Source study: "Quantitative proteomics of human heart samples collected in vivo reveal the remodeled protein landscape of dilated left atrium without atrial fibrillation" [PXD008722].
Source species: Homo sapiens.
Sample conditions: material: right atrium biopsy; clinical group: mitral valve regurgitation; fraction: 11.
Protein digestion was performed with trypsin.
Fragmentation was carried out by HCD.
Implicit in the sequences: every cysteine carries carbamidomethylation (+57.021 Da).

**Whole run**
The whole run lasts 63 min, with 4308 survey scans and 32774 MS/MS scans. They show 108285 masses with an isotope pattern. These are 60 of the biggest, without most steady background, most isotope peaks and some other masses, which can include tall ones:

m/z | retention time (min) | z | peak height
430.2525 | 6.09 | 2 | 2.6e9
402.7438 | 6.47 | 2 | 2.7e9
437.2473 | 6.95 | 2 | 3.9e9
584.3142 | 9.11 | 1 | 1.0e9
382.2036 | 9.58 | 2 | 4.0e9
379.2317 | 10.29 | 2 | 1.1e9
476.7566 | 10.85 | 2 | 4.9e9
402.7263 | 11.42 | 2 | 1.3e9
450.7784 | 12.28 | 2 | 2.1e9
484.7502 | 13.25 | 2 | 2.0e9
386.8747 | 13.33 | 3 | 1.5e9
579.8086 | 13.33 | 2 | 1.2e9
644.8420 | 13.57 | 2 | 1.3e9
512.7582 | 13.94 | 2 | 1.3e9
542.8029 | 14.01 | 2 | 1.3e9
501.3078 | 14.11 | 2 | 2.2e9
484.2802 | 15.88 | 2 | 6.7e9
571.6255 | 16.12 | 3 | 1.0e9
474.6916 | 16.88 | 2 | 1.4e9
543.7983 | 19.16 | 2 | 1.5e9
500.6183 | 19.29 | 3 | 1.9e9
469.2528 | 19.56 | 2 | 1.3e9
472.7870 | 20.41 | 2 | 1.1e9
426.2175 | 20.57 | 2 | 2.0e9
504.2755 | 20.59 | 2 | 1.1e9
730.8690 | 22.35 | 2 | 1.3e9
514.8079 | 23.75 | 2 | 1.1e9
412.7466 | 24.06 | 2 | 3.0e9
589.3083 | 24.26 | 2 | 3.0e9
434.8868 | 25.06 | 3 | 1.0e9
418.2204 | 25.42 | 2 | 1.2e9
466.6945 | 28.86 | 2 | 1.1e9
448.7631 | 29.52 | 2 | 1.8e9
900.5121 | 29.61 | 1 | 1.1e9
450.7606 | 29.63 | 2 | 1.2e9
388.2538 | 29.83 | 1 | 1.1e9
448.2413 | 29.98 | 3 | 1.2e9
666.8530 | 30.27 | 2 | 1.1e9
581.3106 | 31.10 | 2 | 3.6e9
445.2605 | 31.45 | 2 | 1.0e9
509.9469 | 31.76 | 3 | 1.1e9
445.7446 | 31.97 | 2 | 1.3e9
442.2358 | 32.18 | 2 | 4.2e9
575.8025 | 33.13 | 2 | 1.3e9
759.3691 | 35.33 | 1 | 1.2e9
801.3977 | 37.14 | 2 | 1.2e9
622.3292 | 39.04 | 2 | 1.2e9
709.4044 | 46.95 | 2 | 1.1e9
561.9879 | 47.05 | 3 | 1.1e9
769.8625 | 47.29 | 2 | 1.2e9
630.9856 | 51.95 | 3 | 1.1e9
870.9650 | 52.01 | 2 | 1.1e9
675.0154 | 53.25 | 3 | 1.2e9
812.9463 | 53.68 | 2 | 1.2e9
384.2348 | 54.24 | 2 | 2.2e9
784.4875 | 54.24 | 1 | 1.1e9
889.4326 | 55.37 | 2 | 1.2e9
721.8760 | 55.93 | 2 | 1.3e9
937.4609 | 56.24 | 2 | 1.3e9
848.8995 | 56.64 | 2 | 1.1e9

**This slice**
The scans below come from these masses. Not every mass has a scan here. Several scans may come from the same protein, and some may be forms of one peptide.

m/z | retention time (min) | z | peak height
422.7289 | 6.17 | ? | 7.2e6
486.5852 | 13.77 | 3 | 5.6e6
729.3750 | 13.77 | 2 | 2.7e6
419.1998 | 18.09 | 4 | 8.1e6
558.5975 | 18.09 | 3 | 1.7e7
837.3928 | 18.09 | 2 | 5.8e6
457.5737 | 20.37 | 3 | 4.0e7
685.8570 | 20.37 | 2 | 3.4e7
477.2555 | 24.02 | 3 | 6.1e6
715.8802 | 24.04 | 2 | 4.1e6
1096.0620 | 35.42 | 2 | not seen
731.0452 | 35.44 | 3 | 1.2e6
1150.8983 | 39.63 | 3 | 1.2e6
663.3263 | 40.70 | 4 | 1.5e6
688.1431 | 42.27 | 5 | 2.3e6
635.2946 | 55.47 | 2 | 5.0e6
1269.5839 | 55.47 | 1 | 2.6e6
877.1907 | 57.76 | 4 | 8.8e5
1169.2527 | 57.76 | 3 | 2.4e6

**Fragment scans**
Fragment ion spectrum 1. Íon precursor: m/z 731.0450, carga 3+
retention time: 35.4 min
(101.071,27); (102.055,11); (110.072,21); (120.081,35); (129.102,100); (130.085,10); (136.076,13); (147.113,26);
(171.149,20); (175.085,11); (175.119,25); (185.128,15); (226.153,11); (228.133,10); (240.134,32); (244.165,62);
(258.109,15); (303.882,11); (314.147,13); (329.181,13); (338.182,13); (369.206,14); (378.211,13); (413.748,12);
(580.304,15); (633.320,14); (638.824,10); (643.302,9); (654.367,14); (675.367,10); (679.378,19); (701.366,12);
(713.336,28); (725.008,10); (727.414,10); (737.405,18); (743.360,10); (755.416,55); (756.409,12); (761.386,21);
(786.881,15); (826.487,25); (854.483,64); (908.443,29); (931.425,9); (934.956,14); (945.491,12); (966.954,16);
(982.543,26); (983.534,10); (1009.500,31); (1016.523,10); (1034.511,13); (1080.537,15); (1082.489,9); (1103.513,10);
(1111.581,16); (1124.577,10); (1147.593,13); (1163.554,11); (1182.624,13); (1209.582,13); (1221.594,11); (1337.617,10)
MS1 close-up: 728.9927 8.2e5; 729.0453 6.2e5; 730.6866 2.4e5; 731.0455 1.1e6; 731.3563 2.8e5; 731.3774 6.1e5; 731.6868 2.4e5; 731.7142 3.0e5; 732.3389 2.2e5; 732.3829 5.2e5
Ions assigned: 101.071 = imm Q, 102.055 = imm E, 120.081 = imm F, 129.102 = y1-H2O, 130.085 = y1-NH3, 147.113 = y1, 171.149 = a2, 226.153 = y2-H2O, 228.133 = internal-VQ, 244.165 = y2, 258.109 = internal-QE, 329.181 = internal-TVQ, 369.206 = b7-H2O++, 378.211 = b7++, 654.367 = b6, 737.405 = b7-H2O, 755.416 = b7, 761.386 = y6, 826.487 = a8, 854.483 = b8, 982.543 = b9, 1009.500 = y8, 1080.537 = y9, 1111.581 = b10, 1182.624 = b11, 1209.582 = y10
ID: VVNRANTVQEATFQM(+15.99)ELPK, confident, 99%
Protein: Inter-alpha-trypsin inhibitor heavy chain H4 (ITIH4, Q14624)

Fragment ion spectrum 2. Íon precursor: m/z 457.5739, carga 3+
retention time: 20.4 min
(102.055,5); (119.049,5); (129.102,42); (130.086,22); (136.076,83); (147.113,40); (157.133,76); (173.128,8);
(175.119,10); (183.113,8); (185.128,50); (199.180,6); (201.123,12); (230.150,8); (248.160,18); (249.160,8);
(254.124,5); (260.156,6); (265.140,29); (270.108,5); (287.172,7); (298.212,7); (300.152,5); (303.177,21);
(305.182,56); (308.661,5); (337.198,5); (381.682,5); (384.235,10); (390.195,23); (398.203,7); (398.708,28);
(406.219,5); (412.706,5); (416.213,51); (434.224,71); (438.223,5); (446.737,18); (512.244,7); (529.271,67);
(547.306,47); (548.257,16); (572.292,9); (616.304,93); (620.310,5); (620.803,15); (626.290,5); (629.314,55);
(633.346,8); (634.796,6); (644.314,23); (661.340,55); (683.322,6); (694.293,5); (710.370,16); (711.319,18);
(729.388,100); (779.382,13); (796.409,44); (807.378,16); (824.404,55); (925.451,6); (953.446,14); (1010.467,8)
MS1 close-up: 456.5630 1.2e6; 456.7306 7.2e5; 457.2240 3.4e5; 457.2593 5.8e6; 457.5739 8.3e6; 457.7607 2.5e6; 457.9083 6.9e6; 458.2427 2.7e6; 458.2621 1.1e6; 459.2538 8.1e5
Ions assigned: 102.055 = imm E, 129.102 = y1-H2O, 130.086 = y1-NH3, 136.076 = imm Y, 147.113 = y1, 230.150 = y2-H2O, 248.160 = y2, 287.172 = y3-H2O, 305.182 = y3, 384.235 = b3, 412.706 = b6++, 416.213 = y4-H2O, 434.224 = y4, 548.257 = internal-NRYN, 572.292 = y9++, 620.310 = y10-H2O++, 620.803 = y10-NH3++, 629.314 = y10++, 633.346 = a5, 644.314 = b5-NH3, 661.340 = b5, 710.370 = y6, 796.409 = a6, 807.378 = b6-NH3, 824.404 = b6
ID: LNRYNYIEGTK, fairly confident, 90% or LNRNYYIEGTK, doubtful, 5%
These differ by one swap of neighbours.
Protein: Cytosolic non-specific dipeptidase (CNDP2, Q96KP4)
Probable second peptide in the scan: ALLSPEQR, 2+, precursor 457.26. Ions: 175.119 = y1, 185.128 = b2, 298.212 = b3, 303.177 = y2, 529.271 = y4, 616.304 = y5, 729.388 = y6

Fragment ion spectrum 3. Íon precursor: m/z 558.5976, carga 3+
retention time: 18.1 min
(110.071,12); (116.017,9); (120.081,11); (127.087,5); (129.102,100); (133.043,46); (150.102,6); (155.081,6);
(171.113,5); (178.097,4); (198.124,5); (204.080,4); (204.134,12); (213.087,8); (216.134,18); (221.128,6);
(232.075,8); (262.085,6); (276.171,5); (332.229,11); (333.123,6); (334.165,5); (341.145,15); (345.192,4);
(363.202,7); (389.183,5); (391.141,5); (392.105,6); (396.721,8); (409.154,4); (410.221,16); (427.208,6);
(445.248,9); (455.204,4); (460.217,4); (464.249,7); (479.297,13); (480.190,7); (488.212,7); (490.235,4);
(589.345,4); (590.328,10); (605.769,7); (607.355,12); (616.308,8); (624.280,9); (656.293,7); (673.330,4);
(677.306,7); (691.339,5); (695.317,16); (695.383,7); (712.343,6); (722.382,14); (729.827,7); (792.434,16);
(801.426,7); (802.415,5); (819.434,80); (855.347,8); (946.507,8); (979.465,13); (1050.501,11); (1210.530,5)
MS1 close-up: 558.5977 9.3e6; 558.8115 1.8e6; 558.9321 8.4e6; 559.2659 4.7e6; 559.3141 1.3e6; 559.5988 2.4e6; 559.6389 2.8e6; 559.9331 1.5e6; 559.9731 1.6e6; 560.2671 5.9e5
Ions assigned: 120.081 = imm F, 129.102 = y1-H2O, 133.043 = imm C(cam), 198.124 = b2-H2O, 204.080 = internal-CA-CO, 204.134 = y2, 213.087 = internal-PD, 216.134 = b2, 232.075 = internal-CA, 262.085 = internal-TC, 276.171 = internal-KF, 332.229 = y3, 333.123 = internal-TCA, 341.145 = internal-PDQ, 345.192 = b3-H2O, 363.202 = b3, 391.141 = internal-FTC-H2O, 392.105 = internal-CAC, 409.154 = internal-FTC, 410.221 = y7++, 464.249 = b4, 479.297 = y4, 480.190 = internal-FTCA, 488.212 = internal-PDQF, 490.235 = y8++, 590.328 = y5-NH3, 605.769 = y10++, 607.355 = y5, 616.308 = internal-PDQFK, 624.280 = b5, 656.293 = y11++, 673.330 = internal-PDQFKG, 677.306 = b6-H2O, 695.317 = b6, 722.382 = y6, 729.827 = y12++, 801.426 = y7-H2O, 802.415 = y7-NH3, 819.434 = y7, 855.347 = b7, 979.465 = y8, 1050.501 = y9, 1210.530 = y10
ID: SKFTCACPDQFKGK, confident, 99%
Protein: Factor VII-activating protease (HABP2, Q14520)

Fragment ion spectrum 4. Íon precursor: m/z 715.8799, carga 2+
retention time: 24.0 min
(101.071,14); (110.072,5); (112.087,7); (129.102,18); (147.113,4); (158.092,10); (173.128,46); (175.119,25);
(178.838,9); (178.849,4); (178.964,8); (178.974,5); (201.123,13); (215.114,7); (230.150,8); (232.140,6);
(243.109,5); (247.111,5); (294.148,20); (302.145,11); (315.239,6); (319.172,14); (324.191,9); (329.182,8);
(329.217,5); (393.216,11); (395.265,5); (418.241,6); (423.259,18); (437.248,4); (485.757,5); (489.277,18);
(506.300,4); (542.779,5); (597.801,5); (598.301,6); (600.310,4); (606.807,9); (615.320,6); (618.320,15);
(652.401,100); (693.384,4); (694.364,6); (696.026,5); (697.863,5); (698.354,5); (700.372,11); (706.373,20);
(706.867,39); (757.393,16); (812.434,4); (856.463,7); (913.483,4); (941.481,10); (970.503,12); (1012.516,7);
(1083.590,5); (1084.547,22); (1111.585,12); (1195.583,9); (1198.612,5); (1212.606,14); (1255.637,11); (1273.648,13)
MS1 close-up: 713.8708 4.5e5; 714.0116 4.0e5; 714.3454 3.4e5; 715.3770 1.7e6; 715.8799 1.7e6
Ions assigned: 101.071 = imm Q, 112.087 = imm R-NH3, 158.092 = y1-NH3, 173.128 = a2, 175.119 = y1, 201.123 = b2, 215.114 = y2-NH3, 232.140 = y2, 243.109 = internal-QN, 302.145 = y3-NH3, 319.172 = y3, 329.182 = b3, 418.241 = y4, 437.248 = y8++, 485.757 = y9-NH3++, 489.277 = y5, 542.779 = y10-NH3++, 600.310 = y6-H2O, 606.807 = y11-NH3++, 615.320 = y11++, 618.320 = y6, 706.373 = parent-H2O++, 706.867 = parent-NH3++, 757.393 = y7-NH3, 812.434 = b7, 856.463 = y8-NH3, 913.483 = a8, 941.481 = b8, 970.503 = y9-NH3, 1012.516 = b9, 1083.590 = a10, 1084.547 = y10-NH3, 1111.585 = b10, 1198.612 = b11, 1212.606 = y11-NH3, 1255.637 = b12
ID: SIQNNVREAVSGR selected as M+1, confident, 99%
Protein: Inter-alpha-trypsin inhibitor heavy chain H4 (ITIH4, Q14624)

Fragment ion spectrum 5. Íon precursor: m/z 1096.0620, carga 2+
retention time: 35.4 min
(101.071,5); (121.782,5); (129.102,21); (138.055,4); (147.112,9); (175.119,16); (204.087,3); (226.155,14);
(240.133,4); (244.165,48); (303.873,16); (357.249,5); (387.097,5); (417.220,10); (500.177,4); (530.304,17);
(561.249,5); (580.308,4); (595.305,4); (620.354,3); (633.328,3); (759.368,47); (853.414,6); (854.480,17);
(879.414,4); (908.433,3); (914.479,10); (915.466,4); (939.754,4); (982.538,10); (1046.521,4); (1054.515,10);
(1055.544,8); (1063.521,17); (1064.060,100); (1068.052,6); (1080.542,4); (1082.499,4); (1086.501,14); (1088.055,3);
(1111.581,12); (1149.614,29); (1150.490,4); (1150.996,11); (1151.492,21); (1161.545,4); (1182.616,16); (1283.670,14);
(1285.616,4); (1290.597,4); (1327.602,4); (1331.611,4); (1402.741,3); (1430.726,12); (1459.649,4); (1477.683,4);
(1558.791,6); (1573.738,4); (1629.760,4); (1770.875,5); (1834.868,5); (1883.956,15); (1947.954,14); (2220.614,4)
The same neutral mass as scan 1, at another charge and at about the same time. Shared peaks include scan 1's b8, b9, b10, b11, y1, y2 and y9.
Ions assigned: 101.071 = imm Q, 129.102 = y1-H2O, 147.112 = y1, 226.155 = y2-H2O, 244.165 = y2, 357.249 = y3, 633.328 = y5, 853.414 = b15++, 854.480 = b8, 982.538 = b9, 1046.521 = y18++, 1064.060 = parent-CH4SO++, 1080.542 = y9, 1111.581 = b10, 1182.616 = b11, 1283.670 = b12, 1402.741 = a13, 1430.726 = b13, 1558.791 = b14, 1770.875 = b16-CH4SO, 1834.868 = b16, 1883.956 = b17-CH4SO, 1947.954 = b17
ID: VVNRANTVQEATFQM(+15.99)ELPK, confident, 99%
Protein: Inter-alpha-trypsin inhibitor heavy chain H4 (ITIH4, Q14624)

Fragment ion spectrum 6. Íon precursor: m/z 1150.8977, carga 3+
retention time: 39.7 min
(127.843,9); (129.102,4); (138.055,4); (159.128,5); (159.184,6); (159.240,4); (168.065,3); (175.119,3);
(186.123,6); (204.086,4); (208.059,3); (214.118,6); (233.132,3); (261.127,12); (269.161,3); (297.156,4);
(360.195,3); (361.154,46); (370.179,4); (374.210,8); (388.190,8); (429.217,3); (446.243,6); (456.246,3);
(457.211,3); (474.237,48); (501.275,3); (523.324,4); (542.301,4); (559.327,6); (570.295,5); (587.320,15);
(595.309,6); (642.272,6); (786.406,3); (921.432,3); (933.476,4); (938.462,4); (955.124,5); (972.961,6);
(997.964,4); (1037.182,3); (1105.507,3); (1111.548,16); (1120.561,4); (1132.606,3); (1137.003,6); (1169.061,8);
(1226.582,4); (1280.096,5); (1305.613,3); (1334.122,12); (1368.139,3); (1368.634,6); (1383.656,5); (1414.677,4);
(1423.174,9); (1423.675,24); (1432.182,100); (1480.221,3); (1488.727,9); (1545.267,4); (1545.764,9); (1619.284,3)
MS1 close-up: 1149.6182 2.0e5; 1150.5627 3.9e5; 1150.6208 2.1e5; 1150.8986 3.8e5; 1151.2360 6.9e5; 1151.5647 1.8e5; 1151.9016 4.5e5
Ions assigned: 129.102 = y1-H2O, 186.123 = a2, 214.118 = b2, 233.132 = internal-M(+15.99)L-CO, 261.127 = internal-M(+15.99)L, 297.156 = b3-CH4SO, 360.195 = internal-VM(+15.99)L, 361.154 = b3, 374.210 = internal-M(+15.99)LL, 446.243 = a4, 457.211 = b4-NH3, 474.237 = b4, 523.324 = b5-CH4SO, 559.327 = a5, 570.295 = b5-NH3, 587.320 = b5, 1111.548 = y19++, 1169.061 = y20++, 1226.582 = y21++, 1305.613 = y23++, 1334.122 = y24++, 1383.656 = y25++, 1423.174 = y26-H2O++, 1423.675 = y26-NH3++, 1432.182 = y26++, 1480.221 = y27-NH3++, 1488.727 = y27++, 1545.267 = y28++, 1545.764 = y28++ M+1
ID: NVM(+15.99)LLPVGSADDGAHSQNEKLNRYNYIEGTK selected as M+1, fairly confident, 90%
Protein: Cytosolic non-specific dipeptidase (CNDP2, Q96KP4)

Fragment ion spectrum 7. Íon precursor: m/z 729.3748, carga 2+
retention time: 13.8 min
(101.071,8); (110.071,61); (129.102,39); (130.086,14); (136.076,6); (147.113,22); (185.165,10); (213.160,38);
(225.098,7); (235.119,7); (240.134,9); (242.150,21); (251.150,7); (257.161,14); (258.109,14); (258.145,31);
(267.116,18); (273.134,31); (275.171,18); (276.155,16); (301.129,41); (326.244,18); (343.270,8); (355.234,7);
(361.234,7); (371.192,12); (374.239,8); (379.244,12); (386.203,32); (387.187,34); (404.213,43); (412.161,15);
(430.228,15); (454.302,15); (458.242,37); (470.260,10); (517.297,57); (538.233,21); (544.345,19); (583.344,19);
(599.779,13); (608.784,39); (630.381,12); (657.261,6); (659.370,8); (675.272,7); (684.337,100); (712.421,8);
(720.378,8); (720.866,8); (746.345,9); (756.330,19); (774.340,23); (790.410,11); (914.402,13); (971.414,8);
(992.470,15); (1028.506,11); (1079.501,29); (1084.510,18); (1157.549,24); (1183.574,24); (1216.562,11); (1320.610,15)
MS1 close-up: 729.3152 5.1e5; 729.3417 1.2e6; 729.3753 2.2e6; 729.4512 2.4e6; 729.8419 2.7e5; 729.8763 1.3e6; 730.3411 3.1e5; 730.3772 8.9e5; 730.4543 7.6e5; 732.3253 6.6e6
Ions assigned: 101.071 = imm Q, 110.071 = imm H, 129.102 = y1-H2O, 130.086 = y1-NH3, 147.113 = y1, 257.161 = y2-H2O, 258.145 = y2-NH3, 275.171 = y2, 361.234 = b3-H2O, 374.239 = y3, 379.244 = b3, 544.345 = y5, 599.779 = y11-H2O++, 608.784 = y11++, 659.370 = y6, 720.866 = parent-NH3++, 790.410 = y7, 914.402 = b8, 971.414 = b9, 992.470 = y9, 1079.501 = y10, 1084.510 = b10, 1183.574 = b11, 1216.562 = y11
ID: KLHSSDMN(+0.98)GLVQK, confident, 99%
Protein: Laminin subunit alpha-4 (LAMA4, Q16363)

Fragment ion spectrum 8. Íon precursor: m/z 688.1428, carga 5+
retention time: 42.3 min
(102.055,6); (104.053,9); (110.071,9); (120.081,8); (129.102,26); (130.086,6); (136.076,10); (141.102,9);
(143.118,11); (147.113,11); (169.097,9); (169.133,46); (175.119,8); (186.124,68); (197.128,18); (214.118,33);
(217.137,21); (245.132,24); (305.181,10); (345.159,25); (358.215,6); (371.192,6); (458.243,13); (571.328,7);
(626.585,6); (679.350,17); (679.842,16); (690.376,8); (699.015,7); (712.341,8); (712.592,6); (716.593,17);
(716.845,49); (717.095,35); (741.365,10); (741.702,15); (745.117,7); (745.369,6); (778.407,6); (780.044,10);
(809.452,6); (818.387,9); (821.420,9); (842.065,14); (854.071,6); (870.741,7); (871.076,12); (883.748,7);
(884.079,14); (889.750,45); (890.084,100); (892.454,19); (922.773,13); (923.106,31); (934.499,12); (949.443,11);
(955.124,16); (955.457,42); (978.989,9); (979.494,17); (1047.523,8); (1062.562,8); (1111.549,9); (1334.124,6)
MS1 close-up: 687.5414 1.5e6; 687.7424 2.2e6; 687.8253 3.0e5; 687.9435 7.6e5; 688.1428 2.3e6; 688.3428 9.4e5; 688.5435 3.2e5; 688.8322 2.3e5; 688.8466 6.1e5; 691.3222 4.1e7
Ions assigned: 102.055 = imm E, 104.053 = imm M, 110.071 = imm H, 129.102 = y1-H2O, 130.086 = y1-NH3, 136.076 = imm Y, 147.113 = y1, 186.124 = a2, 214.118 = b2, 305.181 = y3, 345.159 = b3, 358.215 = internal-MLL, 458.243 = b4, 571.328 = b5, 741.365 = y19+++, 741.702 = y19+++ M+1, 870.741 = y23+++, 871.076 = y23+++ M+1, 889.750 = y24+++, 890.084 = y24+++ M+1, 922.773 = y25+++, 923.106 = y25+++ M+1, 955.124 = y26+++, 955.457 = y26+++ M+1, 978.989 = y16++, 979.494 = y16++ M+1, 1047.523 = y17++, 1111.549 = y19++, 1334.124 = y24++
ID: NVMLLPVGSADDGAHSQNEKLNRYNYIEGTK selected as M+3, fairly confident, 90%
Protein: Cytosolic non-specific dipeptidase (CNDP2, Q96KP4)

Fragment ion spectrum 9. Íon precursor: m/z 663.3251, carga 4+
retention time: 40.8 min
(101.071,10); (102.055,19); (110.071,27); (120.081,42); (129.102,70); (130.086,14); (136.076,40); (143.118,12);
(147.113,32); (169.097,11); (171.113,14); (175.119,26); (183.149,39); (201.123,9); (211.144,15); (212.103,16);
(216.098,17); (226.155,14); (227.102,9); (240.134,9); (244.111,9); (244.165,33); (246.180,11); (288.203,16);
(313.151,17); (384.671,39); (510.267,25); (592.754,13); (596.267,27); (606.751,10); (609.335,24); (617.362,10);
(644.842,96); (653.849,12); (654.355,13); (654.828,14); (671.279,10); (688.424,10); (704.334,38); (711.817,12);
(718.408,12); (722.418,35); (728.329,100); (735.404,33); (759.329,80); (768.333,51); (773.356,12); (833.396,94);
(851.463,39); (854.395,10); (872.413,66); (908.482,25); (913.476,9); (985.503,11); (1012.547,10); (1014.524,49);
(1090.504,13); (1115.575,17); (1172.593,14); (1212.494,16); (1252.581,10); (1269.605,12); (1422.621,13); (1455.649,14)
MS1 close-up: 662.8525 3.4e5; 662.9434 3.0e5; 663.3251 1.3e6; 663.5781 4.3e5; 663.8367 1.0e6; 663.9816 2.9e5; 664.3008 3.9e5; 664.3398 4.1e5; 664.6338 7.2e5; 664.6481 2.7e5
Ions assigned: 102.055 = imm E, 110.071 = imm H, 120.081 = imm F, 129.102 = y1-H2O, 130.086 = y1-NH3, 136.076 = imm Y, 147.113 = y1, 226.155 = y2-H2O, 244.165 = y2, 596.267 = b5, 728.329 = y12++, 759.329 = b6, 833.396 = y14++, 854.395 = b7-H2O, 872.413 = b7, 985.503 = b8, 1252.581 = b21++, 1455.649 = y12
ID: THEDLYIIPIPNCDRNGNFHPK, fairly confident, 90%
Protein: Insulin-like growth factor-binding protein 4 (IGFBP4, P22692)

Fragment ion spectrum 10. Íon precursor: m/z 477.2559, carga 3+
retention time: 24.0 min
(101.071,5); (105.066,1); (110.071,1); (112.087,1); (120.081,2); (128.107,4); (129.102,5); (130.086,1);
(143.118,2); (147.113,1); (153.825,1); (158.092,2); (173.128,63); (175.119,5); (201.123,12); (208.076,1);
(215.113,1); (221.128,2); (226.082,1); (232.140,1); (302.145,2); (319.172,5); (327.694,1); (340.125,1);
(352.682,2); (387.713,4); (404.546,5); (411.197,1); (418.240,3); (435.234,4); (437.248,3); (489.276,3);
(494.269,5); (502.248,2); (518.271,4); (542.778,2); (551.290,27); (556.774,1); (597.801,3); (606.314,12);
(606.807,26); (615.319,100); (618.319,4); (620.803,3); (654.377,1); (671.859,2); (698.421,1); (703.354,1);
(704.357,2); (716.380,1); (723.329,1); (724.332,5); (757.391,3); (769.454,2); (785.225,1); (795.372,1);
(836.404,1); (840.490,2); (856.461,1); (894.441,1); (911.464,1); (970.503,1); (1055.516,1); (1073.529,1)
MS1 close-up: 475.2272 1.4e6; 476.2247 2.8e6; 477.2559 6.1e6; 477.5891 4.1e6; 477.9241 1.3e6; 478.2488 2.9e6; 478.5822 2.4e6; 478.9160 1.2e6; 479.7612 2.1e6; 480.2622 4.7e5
Ions assigned: 101.071 = imm Q, 112.087 = imm R-NH3, 158.092 = y1-NH3, 173.128 = a2, 175.119 = y1, 201.123 = b2, 215.113 = y2-NH3, 232.140 = y2, 302.145 = y3-NH3, 319.172 = y3, 387.713 = y7++, 418.240 = y4, 437.248 = y8++, 489.276 = y5, 494.269 = y9++, 542.778 = y10-NH3++, 551.290 = y10++, 606.314 = y11-H2O++, 606.807 = y11-NH3++, 615.319 = y11++, 618.319 = y6, 671.859 = y12++, 757.391 = y7-NH3, 856.461 = y8-NH3, 970.503 = y9-NH3
ID: SIQNNVREAVSGR, confident, 99%
Protein: Inter-alpha-trypsin inhibitor heavy chain H4 (ITIH4, Q14624)

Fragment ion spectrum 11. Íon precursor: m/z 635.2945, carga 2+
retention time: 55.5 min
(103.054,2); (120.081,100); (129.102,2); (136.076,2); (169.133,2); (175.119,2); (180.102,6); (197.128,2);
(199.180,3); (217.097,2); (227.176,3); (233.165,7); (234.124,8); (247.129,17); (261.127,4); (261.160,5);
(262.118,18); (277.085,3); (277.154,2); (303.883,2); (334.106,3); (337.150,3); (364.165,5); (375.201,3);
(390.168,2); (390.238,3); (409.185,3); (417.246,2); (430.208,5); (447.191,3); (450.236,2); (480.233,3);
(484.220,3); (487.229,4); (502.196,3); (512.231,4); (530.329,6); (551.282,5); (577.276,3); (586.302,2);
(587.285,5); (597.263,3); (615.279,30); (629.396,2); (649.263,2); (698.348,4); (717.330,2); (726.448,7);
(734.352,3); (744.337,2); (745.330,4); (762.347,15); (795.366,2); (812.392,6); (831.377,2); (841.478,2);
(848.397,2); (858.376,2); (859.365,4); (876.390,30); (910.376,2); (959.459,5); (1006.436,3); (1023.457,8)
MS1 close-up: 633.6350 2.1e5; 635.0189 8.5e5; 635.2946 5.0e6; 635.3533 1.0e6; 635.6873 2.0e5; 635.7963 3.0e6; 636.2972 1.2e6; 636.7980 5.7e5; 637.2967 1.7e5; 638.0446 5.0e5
Ions assigned: 120.081 = imm F, 197.128 = b2-CH4SO, 233.165 = internal-FL-CO, 234.124 = internal-FN-CO, 247.129 = y2, 261.127 = b2, 261.160 = internal-FL, 262.118 = internal-FN, 277.085 = internal-M(+15.99)E, 334.106 = internal-M(+15.99)EG, 375.201 = internal-NFL, 390.168 = b3, 409.185 = internal-FNF, 430.208 = internal-PAFN, 447.191 = b4, 551.282 = b6-CH4SO, 577.276 = internal-PAFNF, 587.285 = a6, 597.263 = b6-H2O, 615.279 = b6, 698.348 = b7-CH4SO, 734.352 = a7, 744.337 = b7-H2O, 762.347 = b7, 812.392 = b8-CH4SO, 848.397 = a8, 858.376 = b8-H2O, 859.365 = b8-NH3, 876.390 = b8, 959.459 = b9-CH4SO, 1006.436 = b9-NH3, 1023.457 = b9
ID: IM(+15.99)EGPAFNFLD, confident, 99%
Protein: Pyruvate dehydrogenase E1 component subunit beta, mitochondrial (PDHB, P11177)

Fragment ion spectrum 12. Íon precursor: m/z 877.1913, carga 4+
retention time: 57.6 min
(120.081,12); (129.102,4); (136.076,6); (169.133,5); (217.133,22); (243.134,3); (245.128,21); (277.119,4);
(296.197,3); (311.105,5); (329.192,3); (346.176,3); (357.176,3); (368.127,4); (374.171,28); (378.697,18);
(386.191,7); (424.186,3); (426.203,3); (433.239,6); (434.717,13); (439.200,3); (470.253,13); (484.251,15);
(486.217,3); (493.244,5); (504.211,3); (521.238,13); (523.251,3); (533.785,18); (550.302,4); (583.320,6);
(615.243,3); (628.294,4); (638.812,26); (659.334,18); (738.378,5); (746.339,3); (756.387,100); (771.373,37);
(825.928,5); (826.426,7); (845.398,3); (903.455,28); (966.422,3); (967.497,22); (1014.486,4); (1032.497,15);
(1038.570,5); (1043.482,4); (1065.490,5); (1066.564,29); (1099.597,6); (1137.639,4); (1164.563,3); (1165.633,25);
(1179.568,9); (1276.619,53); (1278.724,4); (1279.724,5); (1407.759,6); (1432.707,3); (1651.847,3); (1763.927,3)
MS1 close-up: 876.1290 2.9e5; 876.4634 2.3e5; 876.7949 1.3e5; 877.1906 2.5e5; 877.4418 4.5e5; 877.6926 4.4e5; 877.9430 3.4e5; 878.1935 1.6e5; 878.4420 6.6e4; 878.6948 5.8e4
Ions assigned: 120.081 = imm F, 129.102 = y1-H2O, 136.076 = imm Y, 217.133 = internal-PF-CO, 243.134 = internal-LE, 245.128 = internal-PF, 277.119 = internal-FE, 296.197 = internal-PVV, 311.105 = internal-M(+15.99)Y, 357.176 = internal-LEN, 368.127 = internal-M(+15.99)YG, 374.171 = internal-PFE, 378.697 = y7++, 386.191 = b7++, 424.186 = internal-FEF, 426.203 = b8-NH3++, 433.239 = y4, 434.717 = b8++, 484.251 = b9++, 486.217 = internal-LENE, 504.211 = internal-NELM(+15.99), 521.238 = internal-PFEF, 523.251 = internal-PPEAQ, 533.785 = b10++, 583.320 = b11++, 638.812 = y11++, 659.334 = y6, 738.378 = y7-H2O, 756.387 = y7, 771.373 = b7, 825.928 = b15++, 826.426 = b15++ M+1, 903.455 = y8, 967.497 = b9, 1014.486 = y9-H2O, 1032.497 = y9, 1038.570 = a10, 1066.564 = b10, 1137.639 = a11, 1165.633 = b11, 1179.568 = y10, 1276.619 = y11, 1278.724 = b12, 1279.724 = b12 M+1, 1407.759 = b13, 1432.707 = y13, 1763.927 = b16
ID: SAIRDNNPVVVLENELM(+15.99)YGVPFEFPPEAQSK, confident, 99%
Protein: Pyruvate dehydrogenase E1 component subunit beta, mitochondrial (PDHB, P11177)

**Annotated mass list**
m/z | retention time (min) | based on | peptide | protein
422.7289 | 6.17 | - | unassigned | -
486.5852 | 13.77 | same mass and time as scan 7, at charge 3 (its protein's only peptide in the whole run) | KLHSSDMN(+0.98)GLVQK | LAMA4 (rests on one peptide)
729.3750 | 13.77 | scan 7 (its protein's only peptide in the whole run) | KLHSSDMN(+0.98)GLVQK | LAMA4 (rests on one peptide)
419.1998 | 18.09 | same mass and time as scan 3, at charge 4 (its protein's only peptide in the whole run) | SKFTCACPDQFKGK | HABP2 (rests on one peptide)
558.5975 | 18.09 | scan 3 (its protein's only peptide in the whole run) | SKFTCACPDQFKGK | HABP2 (rests on one peptide)
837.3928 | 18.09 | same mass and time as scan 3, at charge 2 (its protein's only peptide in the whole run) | SKFTCACPDQFKGK | HABP2 (rests on one peptide)
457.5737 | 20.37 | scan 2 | LNRYNYIEGTK | CNDP2
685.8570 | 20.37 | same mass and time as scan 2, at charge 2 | LNRYNYIEGTK | CNDP2
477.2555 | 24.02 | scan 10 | SIQNNVREAVSGR | ITIH4
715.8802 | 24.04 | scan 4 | SIQNNVREAVSGR selected as M+1 | ITIH4
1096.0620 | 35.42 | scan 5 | VVNRANTVQEATFQM(+15.99)ELPK | ITIH4
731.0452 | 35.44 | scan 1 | VVNRANTVQEATFQM(+15.99)ELPK | ITIH4
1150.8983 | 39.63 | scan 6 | NVM(+15.99)LLPVGSADDGAHSQNEKLNRYNYIEGTK selected as M+1 | CNDP2
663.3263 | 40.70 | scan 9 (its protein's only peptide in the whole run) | THEDLYIIPIPNCDRNGNFHPK | IGFBP4 (rests on one peptide)
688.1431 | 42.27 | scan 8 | NVMLLPVGSADDGAHSQNEKLNRYNYIEGTK selected as M+3 | CNDP2
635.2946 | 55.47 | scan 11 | IM(+15.99)EGPAFNFLD | PDHB
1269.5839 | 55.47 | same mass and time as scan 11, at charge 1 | IM(+15.99)EGPAFNFLD | PDHB
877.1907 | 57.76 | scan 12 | SAIRDNNPVVVLENELM(+15.99)YGVPFEFPPEAQSK | PDHB
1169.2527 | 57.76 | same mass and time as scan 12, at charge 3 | SAIRDNNPVVVLENELM(+15.99)YGVPFEFPPEAQSK | PDHB

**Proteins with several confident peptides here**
- Scans 1, 4, 5 and 10: 2 peptides of Inter-alpha-trypsin inhibitor heavy chain H4 (ITIH4, Q14624). These scans cover residues 57-75 and 397-409 of its 930 residues.
- Scans 2, 6 and 8: 2 peptides of Cytosolic non-specific dipeptidase (CNDP2, Q96KP4). These scans cover residues 431-461 of its 475 residues.
- Scans 11 and 12: 2 peptides of Pyruvate dehydrogenase E1 component subunit beta, mitochondrial (PDHB, P11177). These scans cover residues 189-219 and 309-319 of its 359 residues.